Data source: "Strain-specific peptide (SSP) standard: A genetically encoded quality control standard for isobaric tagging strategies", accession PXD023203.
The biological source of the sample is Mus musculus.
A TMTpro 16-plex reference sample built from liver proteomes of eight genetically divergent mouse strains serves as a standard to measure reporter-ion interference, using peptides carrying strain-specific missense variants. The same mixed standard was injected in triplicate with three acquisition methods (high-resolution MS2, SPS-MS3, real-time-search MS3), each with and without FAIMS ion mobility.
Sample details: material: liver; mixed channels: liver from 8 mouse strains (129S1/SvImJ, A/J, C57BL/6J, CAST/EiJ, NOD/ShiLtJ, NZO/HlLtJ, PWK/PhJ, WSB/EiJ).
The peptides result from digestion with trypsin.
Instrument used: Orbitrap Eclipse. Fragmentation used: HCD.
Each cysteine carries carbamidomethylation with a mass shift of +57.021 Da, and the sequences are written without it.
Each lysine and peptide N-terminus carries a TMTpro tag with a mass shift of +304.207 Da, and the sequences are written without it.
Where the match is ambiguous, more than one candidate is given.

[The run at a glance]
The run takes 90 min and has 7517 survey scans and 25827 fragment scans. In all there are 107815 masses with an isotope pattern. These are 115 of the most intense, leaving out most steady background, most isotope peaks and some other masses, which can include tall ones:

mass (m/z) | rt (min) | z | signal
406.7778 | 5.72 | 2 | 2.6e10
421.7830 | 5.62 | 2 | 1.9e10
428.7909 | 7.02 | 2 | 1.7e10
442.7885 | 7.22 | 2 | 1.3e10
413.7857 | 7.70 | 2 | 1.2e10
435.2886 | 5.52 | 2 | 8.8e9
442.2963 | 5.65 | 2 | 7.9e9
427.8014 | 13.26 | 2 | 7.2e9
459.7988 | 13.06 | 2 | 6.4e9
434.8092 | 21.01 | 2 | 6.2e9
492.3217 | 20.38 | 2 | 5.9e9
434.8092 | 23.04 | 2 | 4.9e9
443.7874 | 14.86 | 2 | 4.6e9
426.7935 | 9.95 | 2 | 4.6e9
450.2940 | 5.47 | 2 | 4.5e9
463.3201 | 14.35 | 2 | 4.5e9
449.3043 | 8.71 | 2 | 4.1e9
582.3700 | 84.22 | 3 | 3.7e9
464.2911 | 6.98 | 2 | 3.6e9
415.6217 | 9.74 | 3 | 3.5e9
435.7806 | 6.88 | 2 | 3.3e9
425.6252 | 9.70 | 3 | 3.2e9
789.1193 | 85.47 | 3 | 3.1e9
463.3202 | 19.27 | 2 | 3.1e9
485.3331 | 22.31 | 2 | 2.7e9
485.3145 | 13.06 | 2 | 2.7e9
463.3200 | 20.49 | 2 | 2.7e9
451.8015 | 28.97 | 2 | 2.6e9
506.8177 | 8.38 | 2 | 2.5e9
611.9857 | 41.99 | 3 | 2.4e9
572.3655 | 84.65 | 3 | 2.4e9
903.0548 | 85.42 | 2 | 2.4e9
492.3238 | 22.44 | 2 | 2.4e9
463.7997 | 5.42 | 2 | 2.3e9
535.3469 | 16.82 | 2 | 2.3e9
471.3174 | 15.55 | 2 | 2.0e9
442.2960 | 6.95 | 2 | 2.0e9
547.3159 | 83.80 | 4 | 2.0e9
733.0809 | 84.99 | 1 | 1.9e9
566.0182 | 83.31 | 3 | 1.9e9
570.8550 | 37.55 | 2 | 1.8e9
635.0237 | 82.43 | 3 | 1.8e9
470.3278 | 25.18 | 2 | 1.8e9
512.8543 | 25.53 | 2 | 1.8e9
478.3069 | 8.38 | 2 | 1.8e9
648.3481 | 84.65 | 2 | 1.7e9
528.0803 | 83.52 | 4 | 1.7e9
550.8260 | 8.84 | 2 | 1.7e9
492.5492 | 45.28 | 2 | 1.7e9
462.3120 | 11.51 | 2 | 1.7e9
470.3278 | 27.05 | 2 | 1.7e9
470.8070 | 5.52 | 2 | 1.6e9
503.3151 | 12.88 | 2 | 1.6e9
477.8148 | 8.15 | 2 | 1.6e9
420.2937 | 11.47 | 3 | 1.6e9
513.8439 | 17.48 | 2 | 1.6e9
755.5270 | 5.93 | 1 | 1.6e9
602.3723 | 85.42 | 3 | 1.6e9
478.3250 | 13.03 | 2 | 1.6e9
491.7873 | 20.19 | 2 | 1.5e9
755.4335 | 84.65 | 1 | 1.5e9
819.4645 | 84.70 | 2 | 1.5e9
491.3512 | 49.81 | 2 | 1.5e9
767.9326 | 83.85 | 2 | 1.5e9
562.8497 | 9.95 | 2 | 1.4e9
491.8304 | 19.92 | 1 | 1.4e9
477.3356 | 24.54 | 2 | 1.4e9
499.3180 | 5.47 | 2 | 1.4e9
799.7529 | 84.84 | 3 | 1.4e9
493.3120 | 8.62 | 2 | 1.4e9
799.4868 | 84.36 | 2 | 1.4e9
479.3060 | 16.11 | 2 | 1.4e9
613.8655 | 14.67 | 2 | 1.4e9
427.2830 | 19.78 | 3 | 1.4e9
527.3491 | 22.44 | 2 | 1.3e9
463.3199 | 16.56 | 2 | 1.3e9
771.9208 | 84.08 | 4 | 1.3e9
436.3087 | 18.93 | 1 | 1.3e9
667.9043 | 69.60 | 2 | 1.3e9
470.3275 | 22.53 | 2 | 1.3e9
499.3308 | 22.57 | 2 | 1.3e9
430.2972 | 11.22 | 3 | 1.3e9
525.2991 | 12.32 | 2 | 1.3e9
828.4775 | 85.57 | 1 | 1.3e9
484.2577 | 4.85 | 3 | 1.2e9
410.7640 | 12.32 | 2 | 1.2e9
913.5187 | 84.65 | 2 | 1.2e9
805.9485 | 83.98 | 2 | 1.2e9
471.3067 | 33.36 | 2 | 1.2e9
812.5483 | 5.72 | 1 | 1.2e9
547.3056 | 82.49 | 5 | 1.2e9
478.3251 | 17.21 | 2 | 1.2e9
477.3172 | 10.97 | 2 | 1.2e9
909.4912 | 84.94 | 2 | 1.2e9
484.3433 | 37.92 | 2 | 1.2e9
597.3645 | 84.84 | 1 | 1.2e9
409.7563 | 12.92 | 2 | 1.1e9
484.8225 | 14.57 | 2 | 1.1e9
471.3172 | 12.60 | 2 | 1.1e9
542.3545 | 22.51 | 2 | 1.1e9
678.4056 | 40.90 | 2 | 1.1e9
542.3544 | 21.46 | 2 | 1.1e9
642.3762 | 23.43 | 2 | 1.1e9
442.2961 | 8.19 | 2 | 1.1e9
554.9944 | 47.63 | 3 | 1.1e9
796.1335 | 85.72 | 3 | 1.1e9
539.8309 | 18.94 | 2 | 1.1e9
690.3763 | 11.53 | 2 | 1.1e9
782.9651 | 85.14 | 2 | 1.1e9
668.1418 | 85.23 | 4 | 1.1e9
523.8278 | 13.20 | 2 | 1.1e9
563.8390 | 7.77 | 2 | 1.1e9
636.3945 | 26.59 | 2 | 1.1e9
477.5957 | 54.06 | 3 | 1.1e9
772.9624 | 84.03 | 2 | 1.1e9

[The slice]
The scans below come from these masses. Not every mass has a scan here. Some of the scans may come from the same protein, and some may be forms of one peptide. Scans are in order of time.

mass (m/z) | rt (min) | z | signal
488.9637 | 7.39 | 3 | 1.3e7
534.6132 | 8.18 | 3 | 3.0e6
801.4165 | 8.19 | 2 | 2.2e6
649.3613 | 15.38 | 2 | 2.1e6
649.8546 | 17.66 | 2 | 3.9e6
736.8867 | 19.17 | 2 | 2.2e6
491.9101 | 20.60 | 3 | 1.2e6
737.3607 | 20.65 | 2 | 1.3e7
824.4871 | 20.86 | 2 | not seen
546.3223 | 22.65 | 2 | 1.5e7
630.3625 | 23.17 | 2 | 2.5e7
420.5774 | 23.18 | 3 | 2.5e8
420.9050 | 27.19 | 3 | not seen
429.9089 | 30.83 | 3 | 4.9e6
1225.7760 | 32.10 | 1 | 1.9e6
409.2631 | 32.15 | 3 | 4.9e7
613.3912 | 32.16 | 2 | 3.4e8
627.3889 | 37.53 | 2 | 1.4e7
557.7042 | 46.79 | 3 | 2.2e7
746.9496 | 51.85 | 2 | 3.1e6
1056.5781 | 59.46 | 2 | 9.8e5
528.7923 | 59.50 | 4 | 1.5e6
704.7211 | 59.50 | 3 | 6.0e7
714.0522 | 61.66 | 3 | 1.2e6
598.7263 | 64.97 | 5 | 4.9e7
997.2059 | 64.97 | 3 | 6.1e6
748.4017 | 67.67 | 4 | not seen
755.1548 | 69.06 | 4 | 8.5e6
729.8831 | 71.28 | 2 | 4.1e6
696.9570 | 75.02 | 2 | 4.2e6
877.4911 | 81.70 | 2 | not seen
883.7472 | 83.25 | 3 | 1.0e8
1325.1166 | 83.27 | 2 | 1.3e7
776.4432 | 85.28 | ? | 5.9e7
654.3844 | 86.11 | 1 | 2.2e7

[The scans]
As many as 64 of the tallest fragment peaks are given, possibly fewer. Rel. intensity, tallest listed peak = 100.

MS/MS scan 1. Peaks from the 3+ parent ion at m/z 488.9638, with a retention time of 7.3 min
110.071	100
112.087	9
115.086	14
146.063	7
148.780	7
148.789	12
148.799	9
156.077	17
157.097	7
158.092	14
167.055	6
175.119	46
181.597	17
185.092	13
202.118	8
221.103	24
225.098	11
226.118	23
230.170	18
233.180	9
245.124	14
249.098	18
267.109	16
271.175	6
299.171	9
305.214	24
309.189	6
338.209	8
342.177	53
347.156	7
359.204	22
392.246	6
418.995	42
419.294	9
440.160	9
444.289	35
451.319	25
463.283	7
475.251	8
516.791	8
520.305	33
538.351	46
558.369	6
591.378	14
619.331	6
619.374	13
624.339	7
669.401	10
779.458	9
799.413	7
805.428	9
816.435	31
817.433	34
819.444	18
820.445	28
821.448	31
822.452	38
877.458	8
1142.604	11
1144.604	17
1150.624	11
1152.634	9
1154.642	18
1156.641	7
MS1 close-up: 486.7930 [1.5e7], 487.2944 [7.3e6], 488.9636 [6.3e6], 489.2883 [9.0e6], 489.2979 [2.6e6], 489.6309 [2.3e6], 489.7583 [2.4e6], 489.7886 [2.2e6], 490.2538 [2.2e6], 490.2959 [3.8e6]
Sequence: RPQPSGSK
Estimated probability: 80%
Alternative assignments: none of these (prob. 20%)
From: Lon protease homolog, mitochondrial (Lonp1, Q8CGK3), if the peptide is right
What each peak is: imm R-NH3 at 112.09, b2-NH3^2+ at 271.18, tag ion at 305.21, b4^2+ at 392.25, y1 at 451.32, y2 at 538.35, b2 at 558.37, b3-NH3 at 669.40, y5 at 779.46

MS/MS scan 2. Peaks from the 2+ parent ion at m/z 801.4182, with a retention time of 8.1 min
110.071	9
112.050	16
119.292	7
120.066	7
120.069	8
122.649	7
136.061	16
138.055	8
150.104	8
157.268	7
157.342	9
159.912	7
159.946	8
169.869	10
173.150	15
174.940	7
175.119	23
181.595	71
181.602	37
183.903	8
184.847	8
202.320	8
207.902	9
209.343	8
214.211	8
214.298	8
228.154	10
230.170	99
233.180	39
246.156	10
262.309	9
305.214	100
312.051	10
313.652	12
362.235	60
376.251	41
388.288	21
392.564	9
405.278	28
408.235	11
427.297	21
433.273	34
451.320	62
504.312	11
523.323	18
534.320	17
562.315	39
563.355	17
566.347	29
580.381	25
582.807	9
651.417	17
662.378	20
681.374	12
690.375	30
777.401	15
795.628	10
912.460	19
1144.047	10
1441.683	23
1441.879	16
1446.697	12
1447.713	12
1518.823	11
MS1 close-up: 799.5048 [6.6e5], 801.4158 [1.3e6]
Sequence: GAEQSGSDDK
Estimated probability: 99%
Alternative assignments: n/a
From: Acyl-CoA-binding domain-containing protein 5 (Acbd5, Q5XG73)
What each peak is: tag ion at 305.21, b1 at 362.24, a2 at 405.28, b2 at 433.27, y1 at 451.32, a3 at 534.32, b3 at 562.32, y2 at 566.35, a4 at 662.38, y3 at 681.37, b4 at 690.38, b5 at 777.40, y6 at 912.46

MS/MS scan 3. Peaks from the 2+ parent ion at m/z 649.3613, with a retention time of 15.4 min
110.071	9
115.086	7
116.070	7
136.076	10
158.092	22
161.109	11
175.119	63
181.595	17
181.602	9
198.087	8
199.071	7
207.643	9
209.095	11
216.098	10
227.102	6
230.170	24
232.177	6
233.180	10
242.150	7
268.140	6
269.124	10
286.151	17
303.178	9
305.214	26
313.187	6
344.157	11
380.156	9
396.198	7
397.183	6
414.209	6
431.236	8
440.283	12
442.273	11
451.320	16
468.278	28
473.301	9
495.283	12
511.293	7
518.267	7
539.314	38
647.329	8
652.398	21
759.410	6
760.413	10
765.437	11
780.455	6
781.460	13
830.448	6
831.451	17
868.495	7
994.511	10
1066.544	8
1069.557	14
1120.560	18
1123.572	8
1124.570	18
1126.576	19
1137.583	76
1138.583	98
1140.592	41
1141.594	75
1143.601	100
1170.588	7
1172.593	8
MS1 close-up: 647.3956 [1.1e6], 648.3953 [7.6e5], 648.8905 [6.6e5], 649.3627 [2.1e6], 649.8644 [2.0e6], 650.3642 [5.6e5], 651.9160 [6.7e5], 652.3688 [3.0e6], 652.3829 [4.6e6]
Sequence: YALQSQQR
Estimated probability: 99%
Alternative assignments: n/a
From: 3-ketoacyl-CoA thiolase, mitochondrial (Acaa2, Q8BWT1)
What each peak is: imm Y at 136.08, y1-NH3 at 158.09, y1 at 175.12, y2-NH3 at 286.15, y2 at 303.18, tag ion at 305.21, ALQ internal at 313.19, QSQ internal at 344.16, y3-NH3 at 414.21, y3 at 431.24, a1 at 440.28, b1 at 468.28, y4 at 518.27, b2 at 539.31, b3 at 652.40, y6 at 759.41, b4 at 780.46, y7 at 830.45

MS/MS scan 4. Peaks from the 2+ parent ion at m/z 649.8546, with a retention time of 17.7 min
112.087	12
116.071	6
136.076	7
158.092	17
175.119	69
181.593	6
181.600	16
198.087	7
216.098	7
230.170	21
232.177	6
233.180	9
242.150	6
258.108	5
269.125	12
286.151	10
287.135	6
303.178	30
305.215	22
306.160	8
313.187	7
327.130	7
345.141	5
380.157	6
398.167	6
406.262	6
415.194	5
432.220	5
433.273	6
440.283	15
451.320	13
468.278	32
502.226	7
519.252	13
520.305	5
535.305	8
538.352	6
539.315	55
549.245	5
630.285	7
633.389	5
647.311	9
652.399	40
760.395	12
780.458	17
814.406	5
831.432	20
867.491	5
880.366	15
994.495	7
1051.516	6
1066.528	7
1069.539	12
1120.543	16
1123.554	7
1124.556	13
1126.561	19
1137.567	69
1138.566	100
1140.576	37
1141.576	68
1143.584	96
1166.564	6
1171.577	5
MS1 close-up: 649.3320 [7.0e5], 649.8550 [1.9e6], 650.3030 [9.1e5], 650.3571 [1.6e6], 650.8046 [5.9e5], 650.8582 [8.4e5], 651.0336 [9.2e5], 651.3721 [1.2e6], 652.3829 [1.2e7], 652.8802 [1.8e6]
Against scan 3, this peptide measures about 0.99 Da heavier. Shared peaks include that scan's b1, b2, b3, b4, y1 and y2. Shifted by that mass: that scan's y3 to 432.22, y4 to 519.25, y6 to 760.40, y7 to 831.43.
Sequence: YALQSQ[Deamidated]QR
Estimated probability: 60%
Alternative assignments: YALQSQQ[Deamidated]R (prob. 40%)
Same sequence; the site is what is uncertain.
From: 3-ketoacyl-CoA thiolase, mitochondrial (Acaa2, Q8BWT1)
What each peak is, taking the likeliest candidate: imm R-NH3 at 112.09, imm Y at 136.08, y1-NH3 at 158.09, y1 at 175.12, y2-NH3 at 286.15, y2 at 303.18, tag ion at 305.22, ALQ internal at 313.19, QSQ[Deamidated]-H2O internal at 327.13, QSQ[Deamidated] internal at 345.14, y3-NH3 at 415.19, y3 at 432.22, a1 at 440.28, b1 at 468.28, y4-NH3 at 502.23, y4 at 519.25, b2 at 539.32, y5-NH3 at 630.29, y5 at 647.31, b3 at 652.40, y6 at 760.40, b4 at 780.46, y7-NH3 at 814.41, y7 at 831.43, b5 at 867.49

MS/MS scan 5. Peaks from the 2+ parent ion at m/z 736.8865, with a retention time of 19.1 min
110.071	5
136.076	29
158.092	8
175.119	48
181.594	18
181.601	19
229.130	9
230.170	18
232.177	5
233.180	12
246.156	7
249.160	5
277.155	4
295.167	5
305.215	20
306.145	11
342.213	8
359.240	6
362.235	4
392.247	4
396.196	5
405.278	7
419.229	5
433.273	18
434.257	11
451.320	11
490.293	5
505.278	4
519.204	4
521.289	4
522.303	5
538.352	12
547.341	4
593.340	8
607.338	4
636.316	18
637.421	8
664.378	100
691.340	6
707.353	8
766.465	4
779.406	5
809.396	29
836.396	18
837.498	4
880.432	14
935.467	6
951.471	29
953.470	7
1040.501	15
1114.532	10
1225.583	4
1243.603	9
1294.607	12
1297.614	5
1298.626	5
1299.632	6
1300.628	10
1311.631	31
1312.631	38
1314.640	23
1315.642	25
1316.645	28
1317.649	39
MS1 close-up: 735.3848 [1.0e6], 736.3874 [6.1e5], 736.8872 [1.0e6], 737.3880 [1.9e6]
Sequence: QSSSDAAYLAR
Estimated probability: 99%
Alternative assignments: n/a
From: 3-ketoacyl-CoA thiolase, mitochondrial (Acaa2, Q8BWT1)
What each peak is: imm Y at 136.08, y1-NH3 at 158.09, y1 at 175.12, y2-NH3 at 229.13, y2 at 246.16, YL-CO internal at 249.16, YL internal at 277.16, tag ion at 305.22, AAY internal at 306.15, y3-NH3 at 342.21, y3 at 359.24, a1 at 405.28, AAYL internal at 419.23, b1 at 433.27, y4-NH3 at 505.28, y4 at 522.30, y5 at 593.34, b3 at 607.34, y6 at 664.38, y7 at 779.41, b5 at 809.40, b6 at 880.43, b7 at 951.47, y9 at 953.47, y10 at 1040.50, b8 at 1114.53

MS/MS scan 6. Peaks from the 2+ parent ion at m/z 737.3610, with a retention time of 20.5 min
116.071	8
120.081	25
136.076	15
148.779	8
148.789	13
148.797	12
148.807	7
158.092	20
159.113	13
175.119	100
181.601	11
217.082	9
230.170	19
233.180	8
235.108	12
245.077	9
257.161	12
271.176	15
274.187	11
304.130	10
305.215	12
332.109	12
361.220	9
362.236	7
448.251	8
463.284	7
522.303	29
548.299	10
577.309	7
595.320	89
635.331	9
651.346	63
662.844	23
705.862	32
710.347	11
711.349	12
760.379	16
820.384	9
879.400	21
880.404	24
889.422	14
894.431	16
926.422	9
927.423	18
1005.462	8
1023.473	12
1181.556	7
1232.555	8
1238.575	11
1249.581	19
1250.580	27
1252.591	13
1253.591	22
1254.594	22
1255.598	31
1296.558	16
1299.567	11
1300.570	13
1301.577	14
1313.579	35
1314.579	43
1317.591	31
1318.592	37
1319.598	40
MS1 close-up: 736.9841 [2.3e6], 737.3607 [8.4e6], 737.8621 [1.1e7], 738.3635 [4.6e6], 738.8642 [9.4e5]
Sequence: GGESEDFSSVR
Estimated probability: 99%
Alternative assignments: n/a
From: Acyl-CoA-binding domain-containing protein 5 (Acbd5, Q5XG73)
What each peak is: imm F at 120.08, y1-NH3 at 158.09, y1 at 175.12, y2-NH3 at 257.16, y2 at 274.19, tag ion at 305.22, SED internal at 332.11, y3 at 361.22, b1 at 362.24, y4 at 448.25, b3 at 548.30, y5-H2O at 577.31, y5 at 595.32, b4 at 635.33, y6 at 710.35, b6 at 879.40, y8 at 926.42
Probably co-isolated: M[Oxidation]EQDEYALR/2 at m/z 737.86, with y4 at 522.30, y5 at 651.35, y7 at 894.43, y8 at 1023.47

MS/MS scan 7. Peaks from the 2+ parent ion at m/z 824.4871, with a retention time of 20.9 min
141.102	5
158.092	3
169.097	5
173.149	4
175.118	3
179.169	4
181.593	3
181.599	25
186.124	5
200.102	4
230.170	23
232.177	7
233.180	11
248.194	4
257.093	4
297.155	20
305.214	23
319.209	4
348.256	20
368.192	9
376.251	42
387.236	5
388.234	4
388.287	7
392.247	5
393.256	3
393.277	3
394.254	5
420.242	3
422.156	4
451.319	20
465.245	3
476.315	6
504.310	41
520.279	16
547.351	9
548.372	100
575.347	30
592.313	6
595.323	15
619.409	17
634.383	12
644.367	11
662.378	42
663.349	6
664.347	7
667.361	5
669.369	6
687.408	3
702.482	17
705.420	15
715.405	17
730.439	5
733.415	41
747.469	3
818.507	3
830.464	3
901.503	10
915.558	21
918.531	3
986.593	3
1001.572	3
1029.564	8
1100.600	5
Sequence: AQASAPAQAPK
Estimated probability: 99%
Alternative assignments: n/a
From: Large ribosomal subunit protein eL29 (Rpl29, P47915)
What each peak is: AP-CO internal at 141.10, AP internal at 169.10, QA internal at 200.10, PAQ internal at 297.16, tag ion at 305.21, a1 at 348.26, APAQ internal at 368.19, b1 at 376.25, y1 at 451.32, PAQAP internal at 465.25, a2 at 476.32, b2 at 504.31, a3 at 547.35, y2 at 548.37, b3 at 575.35, y3 at 619.41, a4 at 634.38, b4-H2O at 644.37, b4 at 662.38, a5 at 705.42, b5-H2O at 715.41, y4-NH3 at 730.44, b5 at 733.42, y4 at 747.47, y5 at 818.51, b6 at 830.46, b7 at 901.50, y6 at 915.56, y7 at 986.59, a8 at 1001.57, b8 at 1029.56, b9 at 1100.60

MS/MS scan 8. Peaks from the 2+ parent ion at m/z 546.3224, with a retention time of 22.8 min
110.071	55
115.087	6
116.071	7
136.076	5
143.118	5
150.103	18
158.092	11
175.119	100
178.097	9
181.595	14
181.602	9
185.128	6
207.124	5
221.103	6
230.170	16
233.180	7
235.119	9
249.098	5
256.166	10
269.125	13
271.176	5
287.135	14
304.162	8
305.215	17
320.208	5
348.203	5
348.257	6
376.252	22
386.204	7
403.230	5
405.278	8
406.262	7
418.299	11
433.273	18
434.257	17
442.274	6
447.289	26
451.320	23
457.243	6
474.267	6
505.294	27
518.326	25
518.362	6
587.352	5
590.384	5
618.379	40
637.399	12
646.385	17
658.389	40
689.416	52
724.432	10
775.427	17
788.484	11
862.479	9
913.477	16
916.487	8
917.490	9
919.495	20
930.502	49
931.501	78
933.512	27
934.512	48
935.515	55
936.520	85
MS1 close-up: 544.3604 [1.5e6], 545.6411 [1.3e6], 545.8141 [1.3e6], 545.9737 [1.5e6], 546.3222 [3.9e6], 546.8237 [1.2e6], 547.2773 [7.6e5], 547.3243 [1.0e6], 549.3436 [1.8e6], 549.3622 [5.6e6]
Sequence: EALAVER
Estimated probability: 99%
Alternative assignments: n/a
From: Lon protease homolog, mitochondrial (Lonp1, Q8CGK3)
What each peak is: y1-NH3 at 158.09, y1 at 175.12, ALA internal at 256.17, y2-NH3 at 287.14, y2 at 304.16, tag ion at 305.22, y3-NH3 at 386.20, y3 at 403.23, a1 at 406.26, b1 at 434.26, y4-NH3 at 457.24, y4 at 474.27, b2 at 505.29, y5 at 587.35, a3 at 590.38, b3 at 618.38, y6 at 658.39, b4 at 689.42, b5 at 788.48

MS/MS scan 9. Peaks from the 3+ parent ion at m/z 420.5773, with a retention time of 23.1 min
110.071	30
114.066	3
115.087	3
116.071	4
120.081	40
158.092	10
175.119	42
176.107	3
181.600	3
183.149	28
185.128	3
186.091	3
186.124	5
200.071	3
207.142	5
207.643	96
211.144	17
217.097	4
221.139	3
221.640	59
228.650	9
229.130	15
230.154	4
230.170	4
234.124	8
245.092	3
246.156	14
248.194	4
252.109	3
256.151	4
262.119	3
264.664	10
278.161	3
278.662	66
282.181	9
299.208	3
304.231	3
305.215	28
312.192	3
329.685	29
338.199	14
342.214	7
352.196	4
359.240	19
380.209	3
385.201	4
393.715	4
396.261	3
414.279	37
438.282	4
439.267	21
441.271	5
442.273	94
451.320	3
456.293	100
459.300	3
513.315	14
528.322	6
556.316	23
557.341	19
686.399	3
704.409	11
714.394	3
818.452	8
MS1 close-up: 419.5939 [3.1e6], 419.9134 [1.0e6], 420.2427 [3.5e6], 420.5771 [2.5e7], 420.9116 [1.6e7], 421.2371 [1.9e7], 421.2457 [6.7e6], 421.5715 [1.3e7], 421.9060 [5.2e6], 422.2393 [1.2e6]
Sequence: HNFTPLAR
Estimated probability: 99%
Alternative assignments: n/a
From: 3-ketoacyl-CoA thiolase, mitochondrial (Acaa2, Q8BWT1)
What each peak is: imm H at 110.07, imm F at 120.08, y1-NH3 at 158.09, y1 at 175.12, PL-CO internal at 183.15, LA internal at 185.13, PL internal at 211.14, b1^2+ at 221.64, y4^2+ at 228.65, y2-NH3 at 229.13, NF-CO internal at 234.12, y2 at 246.16, NF internal at 262.12, b2^2+ at 278.66, PLA internal at 282.18, tag ion at 305.22, TPL internal at 312.19, y3-NH3 at 342.21, b3^2+ at 352.20, y3 at 359.24, b4-H2O^2+ at 393.72, a1 at 414.28, y4-H2O at 438.28, y4-NH3 at 439.27, b1 at 442.27, y4 at 456.29, a2 at 528.32, b2 at 556.32, y5 at 557.34, y6-H2O at 686.40, y6 at 704.41, y7 at 818.45

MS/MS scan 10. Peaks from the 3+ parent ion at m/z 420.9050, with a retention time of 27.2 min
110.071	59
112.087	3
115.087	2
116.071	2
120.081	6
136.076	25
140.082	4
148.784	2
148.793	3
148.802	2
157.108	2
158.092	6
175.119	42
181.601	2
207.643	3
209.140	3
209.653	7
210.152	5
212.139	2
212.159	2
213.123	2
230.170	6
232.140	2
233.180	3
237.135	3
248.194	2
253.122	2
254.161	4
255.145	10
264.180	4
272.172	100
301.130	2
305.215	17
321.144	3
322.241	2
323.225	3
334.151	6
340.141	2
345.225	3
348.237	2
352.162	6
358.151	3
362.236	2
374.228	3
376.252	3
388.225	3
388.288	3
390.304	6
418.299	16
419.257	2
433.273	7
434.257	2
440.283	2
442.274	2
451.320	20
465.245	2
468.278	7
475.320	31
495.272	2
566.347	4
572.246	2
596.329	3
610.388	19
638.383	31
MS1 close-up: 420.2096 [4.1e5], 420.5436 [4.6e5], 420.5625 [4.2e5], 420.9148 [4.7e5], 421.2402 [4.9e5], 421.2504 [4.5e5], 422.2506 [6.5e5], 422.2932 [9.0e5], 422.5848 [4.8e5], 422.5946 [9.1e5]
Sequence: LGYHVDPR
Estimated probability: 98%
Alternative assignments: n/a
From: Large ribosomal subunit protein mL64 (Gadd45gip1, Q9CR59)
What each peak is: imm H at 110.07, imm R-NH3 at 112.09, imm Y at 136.08, y1-H2O at 157.11, y1-NH3 at 158.09, y1 at 175.12, HV-CO internal at 209.14, HV internal at 237.14, y2-H2O at 254.16, y2-NH3 at 255.15, y2 at 272.17, YH internal at 301.13, tag ion at 305.22, HVD internal at 352.16, GYH internal at 358.15, b4^2+ at 388.23, a1 at 390.30, b1 at 418.30, b2 at 475.32, b6^2+ at 495.27, a3 at 610.39, b3 at 638.38

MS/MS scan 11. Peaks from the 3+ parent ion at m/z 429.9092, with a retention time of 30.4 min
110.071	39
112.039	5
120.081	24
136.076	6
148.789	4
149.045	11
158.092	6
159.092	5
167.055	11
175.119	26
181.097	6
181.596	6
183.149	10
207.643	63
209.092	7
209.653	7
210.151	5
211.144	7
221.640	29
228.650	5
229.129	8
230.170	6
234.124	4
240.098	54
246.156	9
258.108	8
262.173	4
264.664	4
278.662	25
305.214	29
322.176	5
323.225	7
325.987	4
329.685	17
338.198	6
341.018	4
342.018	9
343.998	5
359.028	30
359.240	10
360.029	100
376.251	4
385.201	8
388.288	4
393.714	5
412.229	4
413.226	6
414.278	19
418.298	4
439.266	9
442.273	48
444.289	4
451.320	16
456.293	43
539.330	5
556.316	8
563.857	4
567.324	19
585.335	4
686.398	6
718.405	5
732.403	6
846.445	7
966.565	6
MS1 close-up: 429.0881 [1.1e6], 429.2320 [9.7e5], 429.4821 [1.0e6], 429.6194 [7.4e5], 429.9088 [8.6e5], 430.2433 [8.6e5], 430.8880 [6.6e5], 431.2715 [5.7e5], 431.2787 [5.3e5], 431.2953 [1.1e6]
Relative to scan 9, the neutral mass is about 28.00 Da heavier. The peaks in common include scan 9's b1^2+, b2, b2^2+, y1, y2, y3, y4 and y4^2+. Moved by the same mass: that scan's y5 to 585.34, y6 to 732.40, y7 to 846.45.
Sequence: HNFT[Formyl]PLAR
Estimated probability: 90%
Alternative assignments: n/a
From: 3-ketoacyl-CoA thiolase, mitochondrial (Acaa2, Q8BWT1)
What each peak is: imm H at 110.07, imm F at 120.08, y1-NH3 at 158.09, y1 at 175.12, b1^2+ at 221.64, y4^2+ at 228.65, y2-NH3 at 229.13, y2 at 246.16, b2^2+ at 278.66, tag ion at 305.21, y3 at 359.24, a1 at 414.28, y4-NH3 at 439.27, b1 at 442.27, y4 at 456.29, b2 at 556.32, y5-H2O at 567.32, y5 at 585.34, y6 at 732.40, y7 at 846.45

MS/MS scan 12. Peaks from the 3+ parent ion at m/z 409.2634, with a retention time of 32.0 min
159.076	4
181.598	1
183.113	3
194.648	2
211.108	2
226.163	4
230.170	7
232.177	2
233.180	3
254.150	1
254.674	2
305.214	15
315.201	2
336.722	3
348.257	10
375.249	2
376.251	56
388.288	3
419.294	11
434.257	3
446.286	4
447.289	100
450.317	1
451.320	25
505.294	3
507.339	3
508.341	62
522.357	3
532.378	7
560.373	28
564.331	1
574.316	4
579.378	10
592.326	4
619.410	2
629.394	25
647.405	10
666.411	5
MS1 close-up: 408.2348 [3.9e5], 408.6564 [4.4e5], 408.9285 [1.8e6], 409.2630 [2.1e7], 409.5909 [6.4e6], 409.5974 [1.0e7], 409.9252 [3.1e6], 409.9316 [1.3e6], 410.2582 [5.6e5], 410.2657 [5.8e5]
Sequence: AALSAGK
Estimated probability: 95%
Alternative assignments: n/a
From: 3-ketoacyl-CoA thiolase, mitochondrial (Acaa2, Q8BWT1) (or a close relative)
What each peak is: SA internal at 159.08, y1^2+ at 226.16, y2^2+ at 254.67, tag ion at 305.21, a1 at 348.26, b1 at 376.25, a2 at 419.29, b2 at 447.29, y1 at 451.32, y2 at 508.34, a3 at 532.38, b3 at 560.37, y3 at 579.38, a4 at 619.41, b4-H2O at 629.39, b4 at 647.41, y4 at 666.41

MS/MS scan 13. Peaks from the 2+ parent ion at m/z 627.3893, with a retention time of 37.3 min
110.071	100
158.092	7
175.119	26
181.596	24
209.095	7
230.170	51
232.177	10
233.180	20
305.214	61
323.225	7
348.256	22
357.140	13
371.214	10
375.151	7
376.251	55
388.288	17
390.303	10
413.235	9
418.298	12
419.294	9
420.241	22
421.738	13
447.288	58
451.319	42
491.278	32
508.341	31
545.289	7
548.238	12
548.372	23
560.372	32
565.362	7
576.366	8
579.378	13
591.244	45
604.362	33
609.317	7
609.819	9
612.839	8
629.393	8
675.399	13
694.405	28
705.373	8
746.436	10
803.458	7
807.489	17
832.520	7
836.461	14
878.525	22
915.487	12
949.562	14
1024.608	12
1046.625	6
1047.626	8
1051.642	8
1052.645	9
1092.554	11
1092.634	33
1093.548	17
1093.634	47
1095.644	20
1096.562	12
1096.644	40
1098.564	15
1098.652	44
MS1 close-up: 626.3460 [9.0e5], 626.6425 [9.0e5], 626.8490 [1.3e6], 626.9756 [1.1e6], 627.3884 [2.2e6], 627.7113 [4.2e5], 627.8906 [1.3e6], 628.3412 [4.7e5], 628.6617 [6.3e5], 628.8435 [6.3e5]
Compared with scan 12, the neutral mass is about 28.00 Da heavier. The peaks in common include that scan's b1, b2, b3, y1, y2 and y3. Shifted by that mass: that scan's b4 to 675.40, y4 to 694.41.
Sequence: AALS[Formyl]AGK
Estimated probability: 90%
Alternative assignments: n/a
From: 3-ketoacyl-CoA thiolase, mitochondrial (Acaa2, Q8BWT1) (or a close relative)
What each peak is: tag ion at 305.21, a1 at 348.26, b1 at 376.25, a2 at 419.29, b2 at 447.29, y1 at 451.32, y2 at 508.34, b3 at 560.37, y3 at 579.38, b4 at 675.40, y4 at 694.41, b5 at 746.44, b6 at 803.46, y5 at 807.49, y6 at 878.53

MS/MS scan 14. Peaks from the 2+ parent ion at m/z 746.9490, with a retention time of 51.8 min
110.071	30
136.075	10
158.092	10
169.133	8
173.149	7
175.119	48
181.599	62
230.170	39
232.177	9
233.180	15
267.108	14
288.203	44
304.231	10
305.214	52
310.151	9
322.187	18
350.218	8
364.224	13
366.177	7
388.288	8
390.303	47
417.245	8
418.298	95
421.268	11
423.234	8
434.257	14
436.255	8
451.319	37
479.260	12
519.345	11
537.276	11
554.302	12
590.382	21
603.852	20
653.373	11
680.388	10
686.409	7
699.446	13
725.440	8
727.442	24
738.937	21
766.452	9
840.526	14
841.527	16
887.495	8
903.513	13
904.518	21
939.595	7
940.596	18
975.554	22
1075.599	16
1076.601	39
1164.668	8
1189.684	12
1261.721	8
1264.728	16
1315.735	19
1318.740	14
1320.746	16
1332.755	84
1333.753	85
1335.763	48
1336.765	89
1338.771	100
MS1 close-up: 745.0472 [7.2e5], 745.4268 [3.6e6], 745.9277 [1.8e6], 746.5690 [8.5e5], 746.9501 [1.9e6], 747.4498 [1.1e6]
Sequence: ITAHLVHELR
Estimated probability: 99%
Alternative assignments: n/a
From: 3-ketoacyl-CoA thiolase, mitochondrial (Acaa2, Q8BWT1)
What each peak is: imm H at 110.07, y1-NH3 at 158.09, y1 at 175.12, y2 at 288.20, tag ion at 305.21, TAH internal at 310.15, AHL internal at 322.19, HLV internal at 350.22, VHE internal at 366.18, a1 at 390.30, y3 at 417.25, b1 at 418.30, TAHL internal at 423.23, LVHE internal at 479.26, b2 at 519.35, y4-NH3 at 537.28, y4 at 554.30, b3 at 590.38, y5 at 653.37, a4 at 699.45, b4 at 727.44, y6 at 766.45, b5 at 840.53, y7 at 903.51, b6 at 939.60, y9 at 1075.60

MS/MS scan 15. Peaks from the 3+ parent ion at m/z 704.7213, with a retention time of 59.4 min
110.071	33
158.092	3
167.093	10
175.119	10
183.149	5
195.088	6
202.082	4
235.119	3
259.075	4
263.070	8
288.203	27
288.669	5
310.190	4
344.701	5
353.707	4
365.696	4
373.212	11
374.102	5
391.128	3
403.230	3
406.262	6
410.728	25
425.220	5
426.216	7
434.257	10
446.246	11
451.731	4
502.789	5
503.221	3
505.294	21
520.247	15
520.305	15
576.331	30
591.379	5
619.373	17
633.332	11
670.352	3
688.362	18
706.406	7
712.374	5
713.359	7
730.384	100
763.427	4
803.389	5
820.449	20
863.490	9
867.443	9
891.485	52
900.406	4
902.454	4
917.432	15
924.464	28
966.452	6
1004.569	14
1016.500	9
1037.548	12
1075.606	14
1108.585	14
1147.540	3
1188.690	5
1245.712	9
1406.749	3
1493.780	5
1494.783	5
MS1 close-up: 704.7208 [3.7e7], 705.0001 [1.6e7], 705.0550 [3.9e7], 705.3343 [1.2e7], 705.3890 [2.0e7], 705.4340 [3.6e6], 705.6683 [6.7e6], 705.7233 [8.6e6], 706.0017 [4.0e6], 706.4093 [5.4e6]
Sequence: TNVSGGAIALGHPLGGSGSR
Estimated probability: 99%
Alternative assignments: n/a
From: 3-ketoacyl-CoA thiolase, mitochondrial (Acaa2, Q8BWT1)
What each peak is: imm H at 110.07, y1-NH3 at 158.09, GH-CO internal at 167.09, y1 at 175.12, GH internal at 195.09, SGG internal at 202.08, HP internal at 235.12, y8^2+ at 365.70, b1 at 406.26, y9-H2O^2+ at 425.22, y6-NH3 at 503.22, y6 at 520.25, b2 at 520.31, a3 at 591.38, b3 at 619.37, y7 at 633.33, b4 at 706.41, y8-H2O at 712.37, y8-NH3 at 713.36, y8 at 730.38, b5 at 763.43, b6 at 820.45, a7 at 863.49, y9 at 867.44, b7 at 891.49, y10 at 924.46, b8 at 1004.57, y11 at 1037.55, b9 at 1075.61, y12 at 1108.59, b10 at 1188.69, b11 at 1245.71, y16 at 1406.75, y17 at 1493.78, y17 isotope at 1494.78
Probably co-isolated: EAAQM[Oxidation]DMVNDGVEDLR/3 at m/z 705.00, with y2 at 288.20, y3 at 403.23, b2 at 505.29, b3 at 576.33, y6 at 688.36, y7 at 803.39, y8 at 917.43, b6 at 966.45, y9 at 1016.50, y10 at 1147.54

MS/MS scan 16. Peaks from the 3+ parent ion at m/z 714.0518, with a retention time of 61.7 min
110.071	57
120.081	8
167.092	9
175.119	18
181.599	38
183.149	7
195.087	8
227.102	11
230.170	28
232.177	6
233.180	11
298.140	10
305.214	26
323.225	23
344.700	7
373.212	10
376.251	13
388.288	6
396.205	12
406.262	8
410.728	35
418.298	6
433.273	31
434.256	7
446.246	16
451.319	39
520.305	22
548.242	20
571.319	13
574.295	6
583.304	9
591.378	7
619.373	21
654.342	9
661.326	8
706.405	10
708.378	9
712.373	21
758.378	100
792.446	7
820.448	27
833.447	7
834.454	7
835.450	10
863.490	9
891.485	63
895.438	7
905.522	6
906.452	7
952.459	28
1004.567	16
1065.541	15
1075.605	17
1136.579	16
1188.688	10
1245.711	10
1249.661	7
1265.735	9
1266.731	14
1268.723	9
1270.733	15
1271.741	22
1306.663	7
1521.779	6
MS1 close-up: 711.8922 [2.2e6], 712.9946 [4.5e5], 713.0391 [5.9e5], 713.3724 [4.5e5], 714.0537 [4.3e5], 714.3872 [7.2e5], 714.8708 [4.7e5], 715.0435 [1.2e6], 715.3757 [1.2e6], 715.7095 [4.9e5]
Sequence: TNVSGGAIALGHPLGGS[Formyl]GSR
Estimated probability: 45%
Alternative assignments: TNVSGGAIALGHPLGGSGS[Formyl]R (prob. 45%); none of these (prob. 10%)
Same sequence; the site is what is uncertain.
From: 3-ketoacyl-CoA thiolase, mitochondrial (Acaa2, Q8BWT1)
What each peak is, taking the likeliest candidate: imm H at 110.07, GH-CO internal at 167.09, y1 at 175.12, GH internal at 195.09, tag ion at 305.21, b1 at 406.26, b2 at 520.31, y6 at 548.24, a3 at 591.38, b3 at 619.37, y7 at 661.33, b4 at 706.41, p-NH3^3+ at 708.38, y8 at 758.38, b6 at 820.45, a7 at 863.49, b7 at 891.49, y9 at 895.44, y10 at 952.46, b8 at 1004.57, y11 at 1065.54, b9 at 1075.61, y12 at 1136.58, b10 at 1188.69, b11 at 1245.71, y13 at 1249.66, y17 at 1521.78

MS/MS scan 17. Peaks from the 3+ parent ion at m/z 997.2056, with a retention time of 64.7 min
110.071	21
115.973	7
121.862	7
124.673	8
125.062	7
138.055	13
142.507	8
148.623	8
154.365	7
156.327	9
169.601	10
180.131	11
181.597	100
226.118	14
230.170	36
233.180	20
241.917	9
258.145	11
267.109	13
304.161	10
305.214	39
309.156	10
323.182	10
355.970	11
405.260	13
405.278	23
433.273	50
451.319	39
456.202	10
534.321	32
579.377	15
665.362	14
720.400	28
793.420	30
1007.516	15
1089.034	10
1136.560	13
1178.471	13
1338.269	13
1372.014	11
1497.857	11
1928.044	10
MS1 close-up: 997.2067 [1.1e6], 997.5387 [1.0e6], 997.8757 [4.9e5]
Sequence: QTMQVDEHARPQTTLEQLQK
Estimated probability: 90%
Alternative assignments: n/a
From: 3-ketoacyl-CoA thiolase, mitochondrial (Acaa2, Q8BWT1)
What each peak is: imm H at 110.07, tag ion at 305.21, a1 at 405.28, b1 at 433.27, y1 at 451.32, b2 at 534.32, y2 at 579.38, b3 at 665.36, b4 at 793.42, b6 at 1007.52, b7 at 1136.56

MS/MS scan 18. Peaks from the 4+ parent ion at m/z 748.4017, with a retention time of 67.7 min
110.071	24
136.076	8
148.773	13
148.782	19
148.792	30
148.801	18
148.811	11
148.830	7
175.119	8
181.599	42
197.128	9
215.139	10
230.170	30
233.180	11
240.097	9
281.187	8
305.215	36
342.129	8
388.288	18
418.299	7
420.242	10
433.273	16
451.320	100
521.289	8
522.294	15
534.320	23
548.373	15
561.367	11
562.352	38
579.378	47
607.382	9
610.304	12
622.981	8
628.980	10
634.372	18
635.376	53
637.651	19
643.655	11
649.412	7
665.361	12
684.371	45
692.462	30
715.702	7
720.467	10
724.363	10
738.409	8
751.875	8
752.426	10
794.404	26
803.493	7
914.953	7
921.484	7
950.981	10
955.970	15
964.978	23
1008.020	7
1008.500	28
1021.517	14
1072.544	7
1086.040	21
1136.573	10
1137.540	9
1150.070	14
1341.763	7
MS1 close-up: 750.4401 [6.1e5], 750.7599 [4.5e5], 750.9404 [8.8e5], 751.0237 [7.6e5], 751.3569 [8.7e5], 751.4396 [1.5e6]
Compared with scan 17, the neutral mass is about 0.98 Da heavier. The peaks in common include scan 17's b1, b2, b3, y1 and y2. Shifted by that mass: that scan's b4 to 794.40, b6 to 1008.50, b7 to 1137.54.
Sequence: QTMQ[Deamidated]VDEHARPQTTLEQLQK
Estimated probability: 99%
Alternative assignments: n/a
From: 3-ketoacyl-CoA thiolase, mitochondrial (Acaa2, Q8BWT1)
What each peak is: imm H at 110.07, TL-H2O internal at 197.13, TL internal at 215.14, tag ion at 305.22, b1 at 433.27, y1 at 451.32, b2 at 534.32, y2-H2O at 561.37, y2-NH3 at 562.35, y2 at 579.38, b14^3+ at 643.66, b3 at 665.36, y3 at 692.46, b16^3+ at 724.36, b4 at 794.40, y4-NH3 at 803.49, b14-H2O^2+ at 955.97, b14^2+ at 964.98, b6 at 1008.50, b15^2+ at 1021.52, b16^2+ at 1086.04, b7 at 1137.54, b17^2+ at 1150.07

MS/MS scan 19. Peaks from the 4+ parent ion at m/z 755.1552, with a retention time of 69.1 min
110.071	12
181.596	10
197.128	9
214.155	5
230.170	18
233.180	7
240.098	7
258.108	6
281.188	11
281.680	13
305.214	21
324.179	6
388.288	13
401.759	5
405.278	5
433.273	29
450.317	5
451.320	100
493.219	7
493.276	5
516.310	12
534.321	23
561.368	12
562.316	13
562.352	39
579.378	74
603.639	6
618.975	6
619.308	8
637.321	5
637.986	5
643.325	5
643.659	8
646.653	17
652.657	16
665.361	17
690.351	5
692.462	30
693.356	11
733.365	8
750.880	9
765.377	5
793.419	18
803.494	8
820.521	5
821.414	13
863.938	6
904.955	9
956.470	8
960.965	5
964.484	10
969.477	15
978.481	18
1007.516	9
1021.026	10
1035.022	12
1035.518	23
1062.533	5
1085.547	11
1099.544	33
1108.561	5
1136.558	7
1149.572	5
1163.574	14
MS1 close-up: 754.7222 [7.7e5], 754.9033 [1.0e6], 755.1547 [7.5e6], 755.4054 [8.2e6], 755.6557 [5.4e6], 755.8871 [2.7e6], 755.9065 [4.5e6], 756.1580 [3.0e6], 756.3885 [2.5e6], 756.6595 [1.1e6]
Sequence: QTMQVDEHARPQTT[Formyl]LEQLQK
Estimated probability: 45%
Alternative assignments: QTMQVDEHARPQT[Formyl]TLEQLQK (prob. 45%); none of these (prob. 10%)
Same sequence; the site is what is uncertain.
From: 3-ketoacyl-CoA thiolase, mitochondrial (Acaa2, Q8BWT1)
What each peak is, taking the likeliest candidate: imm H at 110.07, EQ-H2O internal at 240.10, EQ internal at 258.11, y2-NH3^2+ at 281.68, tag ion at 305.21, a1 at 405.28, b1 at 433.27, y1 at 451.32, b2-H2O at 516.31, b2 at 534.32, y2-H2O at 561.37, y2-NH3 at 562.35, y2 at 579.38, b14^3+ at 652.66, b3 at 665.36, b15^3+ at 690.35, y3 at 692.46, b16^3+ at 733.37, b10^2+ at 750.88, b4 at 793.42, y4-NH3 at 803.49, y4 at 820.52, b13-H2O^2+ at 904.96, b14-H2O^2+ at 969.48, b14^2+ at 978.48, b6 at 1007.52, b15^2+ at 1035.02, b15^2+ isotope at 1035.52, b16^2+ at 1099.54, a7 at 1108.56, b7 at 1136.56, b17^2+ at 1163.57

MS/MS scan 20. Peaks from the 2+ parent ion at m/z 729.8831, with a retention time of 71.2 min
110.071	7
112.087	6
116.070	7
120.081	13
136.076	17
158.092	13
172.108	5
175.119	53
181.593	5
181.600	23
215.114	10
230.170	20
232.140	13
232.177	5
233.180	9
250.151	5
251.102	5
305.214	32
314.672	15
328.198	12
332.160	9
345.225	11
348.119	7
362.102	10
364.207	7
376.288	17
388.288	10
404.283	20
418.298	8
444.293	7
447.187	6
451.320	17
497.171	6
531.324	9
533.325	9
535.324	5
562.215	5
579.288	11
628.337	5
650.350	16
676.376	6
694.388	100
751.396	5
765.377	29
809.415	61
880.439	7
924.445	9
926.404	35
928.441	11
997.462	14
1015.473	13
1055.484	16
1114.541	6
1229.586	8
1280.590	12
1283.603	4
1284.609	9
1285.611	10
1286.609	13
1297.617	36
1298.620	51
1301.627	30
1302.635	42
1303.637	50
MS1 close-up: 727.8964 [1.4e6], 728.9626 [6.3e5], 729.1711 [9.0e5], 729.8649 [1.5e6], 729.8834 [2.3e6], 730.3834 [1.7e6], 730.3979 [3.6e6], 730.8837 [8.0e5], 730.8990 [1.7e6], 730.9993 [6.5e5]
Sequence: VMDDYSVIGR
Estimated probability: 99%
Alternative assignments: n/a
From: Selenocysteine-specific elongation factor (Eefsec, Q9JHW4)
What each peak is: imm R-NH3 at 112.09, imm Y at 136.08, y1-NH3 at 158.09, y1 at 175.12, y2-NH3 at 215.11, y2 at 232.14, YS internal at 251.10, tag ion at 305.21, y3-NH3 at 328.20, y3 at 345.23, MDD internal at 362.10, a1 at 376.29, b1 at 404.28, y4 at 444.29, y5 at 531.32, b2 at 535.32, b3 at 650.35, y6-H2O at 676.38, y6 at 694.39, b4 at 765.38, y7 at 809.42, y8 at 924.45, b5 at 928.44, b6-H2O at 997.46, b6 at 1015.47, y9 at 1055.48, b7 at 1114.54

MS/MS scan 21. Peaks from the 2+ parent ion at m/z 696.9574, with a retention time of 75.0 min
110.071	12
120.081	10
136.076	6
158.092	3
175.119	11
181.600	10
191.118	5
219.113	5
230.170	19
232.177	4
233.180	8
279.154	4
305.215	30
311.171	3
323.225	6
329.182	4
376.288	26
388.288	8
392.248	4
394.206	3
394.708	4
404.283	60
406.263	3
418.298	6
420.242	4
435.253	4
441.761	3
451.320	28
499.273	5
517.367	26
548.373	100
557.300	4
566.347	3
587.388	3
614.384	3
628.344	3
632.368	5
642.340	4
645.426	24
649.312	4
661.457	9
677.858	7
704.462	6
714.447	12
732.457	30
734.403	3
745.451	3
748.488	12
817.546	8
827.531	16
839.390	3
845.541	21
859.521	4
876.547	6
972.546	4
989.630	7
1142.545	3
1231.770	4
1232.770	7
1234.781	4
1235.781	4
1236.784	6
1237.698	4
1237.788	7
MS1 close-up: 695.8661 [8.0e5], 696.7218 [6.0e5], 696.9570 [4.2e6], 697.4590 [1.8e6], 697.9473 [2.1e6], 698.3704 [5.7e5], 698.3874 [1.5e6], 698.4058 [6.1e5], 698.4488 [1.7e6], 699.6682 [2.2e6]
Sequence: VIQSLPK
Estimated probability: 99%
Alternative assignments: n/a
From: Acyl-CoA-binding domain-containing protein 5 (Acbd5, Q5XG73)
What each peak is: tag ion at 305.22, IQS-H2O internal at 311.17, IQS internal at 329.18, a1 at 376.29, b1 at 404.28, y1 at 451.32, b2 at 517.37, y2 at 548.37, b3 at 645.43, y3 at 661.46, a4 at 704.46, b4-H2O at 714.45, b4 at 732.46, y4 at 748.49, a5 at 817.55, b5-H2O at 827.53, b5 at 845.54, y5-NH3 at 859.52, y5 at 876.55, y6 at 989.63

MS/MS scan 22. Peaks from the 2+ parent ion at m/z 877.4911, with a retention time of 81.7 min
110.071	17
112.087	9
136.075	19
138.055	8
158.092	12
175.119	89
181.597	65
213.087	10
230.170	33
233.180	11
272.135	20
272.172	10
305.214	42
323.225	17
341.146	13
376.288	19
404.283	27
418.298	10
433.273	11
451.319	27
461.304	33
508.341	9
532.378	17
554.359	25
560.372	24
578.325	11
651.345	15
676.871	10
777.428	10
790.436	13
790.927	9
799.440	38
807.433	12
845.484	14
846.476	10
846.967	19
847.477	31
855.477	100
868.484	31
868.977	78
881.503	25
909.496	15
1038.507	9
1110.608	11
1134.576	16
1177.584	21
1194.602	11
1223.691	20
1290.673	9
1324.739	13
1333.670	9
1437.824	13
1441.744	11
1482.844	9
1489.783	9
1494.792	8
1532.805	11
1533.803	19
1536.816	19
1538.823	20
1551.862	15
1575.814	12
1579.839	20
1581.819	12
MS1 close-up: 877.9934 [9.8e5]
Sequence: VGVPTETGALTLNR plus a sodium ion in place of a proton (+21.982 Da), site not determined
Estimated probability: 40%
Alternative assignments: none of these (prob. 60%)
From: 3-ketoacyl-CoA thiolase, mitochondrial (Acaa2, Q8BWT1), if the peptide is right
What each peak is: imm R-NH3 at 112.09, y1-NH3 at 158.09, y1 at 175.12, y2-NH3 at 272.14, tag ion at 305.21, a1 at 376.29, b1 at 404.28, b2 at 461.30, a3 at 532.38, b3 at 560.37, y8 at 845.48, p-H2O^2+ at 868.48, p-NH3^2+ at 868.98, a6 at 881.50, b6 at 909.50, y11-NH3 at 1177.58, y11 at 1194.60, y13-NH3 at 1333.67

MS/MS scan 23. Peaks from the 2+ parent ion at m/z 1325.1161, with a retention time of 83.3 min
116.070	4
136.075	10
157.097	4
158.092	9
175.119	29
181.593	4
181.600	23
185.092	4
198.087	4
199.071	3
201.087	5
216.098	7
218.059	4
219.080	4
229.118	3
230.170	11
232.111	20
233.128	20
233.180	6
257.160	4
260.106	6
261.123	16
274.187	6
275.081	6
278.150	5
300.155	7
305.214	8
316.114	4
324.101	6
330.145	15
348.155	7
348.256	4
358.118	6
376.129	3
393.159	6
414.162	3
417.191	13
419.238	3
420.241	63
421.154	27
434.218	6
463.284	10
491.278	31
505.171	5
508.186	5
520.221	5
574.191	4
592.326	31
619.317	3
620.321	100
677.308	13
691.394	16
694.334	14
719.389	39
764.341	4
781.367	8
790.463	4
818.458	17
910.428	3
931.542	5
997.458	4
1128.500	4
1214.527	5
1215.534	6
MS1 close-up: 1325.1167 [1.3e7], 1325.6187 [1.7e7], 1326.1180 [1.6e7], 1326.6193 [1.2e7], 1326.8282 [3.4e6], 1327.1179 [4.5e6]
Sequence: DAEVVLCGGTESMSQSPYCVR
Estimated probability: 99%
Alternative assignments: n/a
From: 3-ketoacyl-CoA thiolase, mitochondrial (Acaa2, Q8BWT1)
What each peak is: imm Y at 136.08, SP-CO internal at 157.10, y1-NH3 at 158.09, y1 at 175.12, SP internal at 185.09, SQ-H2O internal at 198.09, AE internal at 201.09, SQ internal at 216.10, CG internal at 218.06, SM internal at 219.08, EV internal at 229.12, CV-CO internal at 232.11, PY-CO internal at 233.13, y2-NH3 at 257.16, CV internal at 260.11, PY internal at 261.12, y2 at 274.19, CGG internal at 275.08, AEV internal at 300.16, tag ion at 305.21, YC internal at 324.10, SPY-H2O internal at 330.15, SPY internal at 348.16, CGGT internal at 376.13, y3-NH3 at 417.19, b1 at 420.24, PYC internal at 421.15, y3 at 434.22, a2 at 463.28, b2 at 491.28, SPYC internal at 508.19, PYCV internal at 520.22, a3 at 592.33, b3 at 620.32, y5-NH3 at 677.31, a4 at 691.39, y5 at 694.33, b4 at 719.39, y6-NH3 at 764.34, y6 at 781.37, a5 at 790.46, b5 at 818.46, b6 at 931.54, y10 at 1214.53, y10 isotope at 1215.53

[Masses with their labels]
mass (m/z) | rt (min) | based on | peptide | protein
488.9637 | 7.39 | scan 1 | RPQPSGSK (uncertain) | Lonp1, if the peptide is right
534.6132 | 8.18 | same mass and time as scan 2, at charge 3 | GAEQSGSDDK | Acbd5
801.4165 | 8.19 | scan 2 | GAEQSGSDDK | Acbd5
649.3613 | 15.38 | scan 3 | YALQSQQR | Acaa2
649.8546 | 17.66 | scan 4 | YALQSQ[Deamidated]QR (site uncertain) | Acaa2
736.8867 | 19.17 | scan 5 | QSSSDAAYLAR | Acaa2
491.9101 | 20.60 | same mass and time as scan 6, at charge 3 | GGESEDFSSVR | Acbd5
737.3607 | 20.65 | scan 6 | GGESEDFSSVR | Acbd5
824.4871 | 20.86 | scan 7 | AQASAPAQAPK | Rpl29
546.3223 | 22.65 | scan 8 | EALAVER | Lonp1
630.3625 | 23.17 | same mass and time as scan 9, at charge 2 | HNFTPLAR | Acaa2
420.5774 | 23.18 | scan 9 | HNFTPLAR | Acaa2
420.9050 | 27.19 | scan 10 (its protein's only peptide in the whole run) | LGYHVDPR | Gadd45gip1 (rests on one peptide)
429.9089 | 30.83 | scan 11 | HNFT[Formyl]PLAR | Acaa2
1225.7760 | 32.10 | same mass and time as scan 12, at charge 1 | AALSAGK | Acaa2 (or a close relative)
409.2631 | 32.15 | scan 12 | AALSAGK | Acaa2 (or a close relative)
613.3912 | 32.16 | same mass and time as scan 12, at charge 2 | AALSAGK | Acaa2 (or a close relative)
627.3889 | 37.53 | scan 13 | AALS[Formyl]AGK | Acaa2 (or a close relative)
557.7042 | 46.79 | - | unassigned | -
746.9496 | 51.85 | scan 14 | ITAHLVHELR | Acaa2
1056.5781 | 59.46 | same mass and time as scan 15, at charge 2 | TNVSGGAIALGHPLGGSGSR | Acaa2
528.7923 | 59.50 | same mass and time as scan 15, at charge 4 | TNVSGGAIALGHPLGGSGSR | Acaa2
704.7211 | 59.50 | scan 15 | TNVSGGAIALGHPLGGSGSR | Acaa2
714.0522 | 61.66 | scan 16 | TNVSGGAIALGHPLGGS[Formyl]GSR (site uncertain) | Acaa2
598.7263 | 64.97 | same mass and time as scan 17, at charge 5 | QTMQVDEHARPQTTLEQLQK | Acaa2
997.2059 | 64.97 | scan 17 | QTMQVDEHARPQTTLEQLQK | Acaa2
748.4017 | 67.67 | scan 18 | QTMQ[Deamidated]VDEHARPQTTLEQLQK | Acaa2
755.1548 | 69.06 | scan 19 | QTMQVDEHARPQTT[Formyl]LEQLQK (site uncertain) | Acaa2
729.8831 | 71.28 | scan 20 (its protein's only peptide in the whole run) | VMDDYSVIGR | Eefsec (rests on one peptide)
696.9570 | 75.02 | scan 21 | VIQSLPK | Acbd5
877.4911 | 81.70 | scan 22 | VGVPTETGALTLNR, carrying a sodium ion in place of a proton (+21.982 Da) at an undetermined site (only a guess) | Acaa2, if the peptide is right
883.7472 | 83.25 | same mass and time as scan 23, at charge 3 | DAEVVLCGGTESMSQSPYCVR | Acaa2
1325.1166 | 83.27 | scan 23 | DAEVVLCGGTESMSQSPYCVR | Acaa2
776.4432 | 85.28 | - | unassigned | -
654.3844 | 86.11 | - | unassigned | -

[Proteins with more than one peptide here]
- Scans 2, 6 and 21: 3 peptides of Acyl-CoA-binding domain-containing protein 5 (Acbd5, Q5XG73). These scans cover residues 54-60, 202-211 and 374-384 of its 508 residues.
- Scans 3, 4, 5, 9, 11, 12, 13, 14, 15, 16, 17, 18, 19 and 23: 8 peptides of 3-ketoacyl-CoA thiolase, mitochondrial (Acaa2, Q8BWT1). These scans cover residues 39-45, 61-71, 110-130, 182-189, 215-234, 271-278 and 341-370 of its 397 residues. 1 of the peptides could also come from a close relative. Scan 22 may belong here too.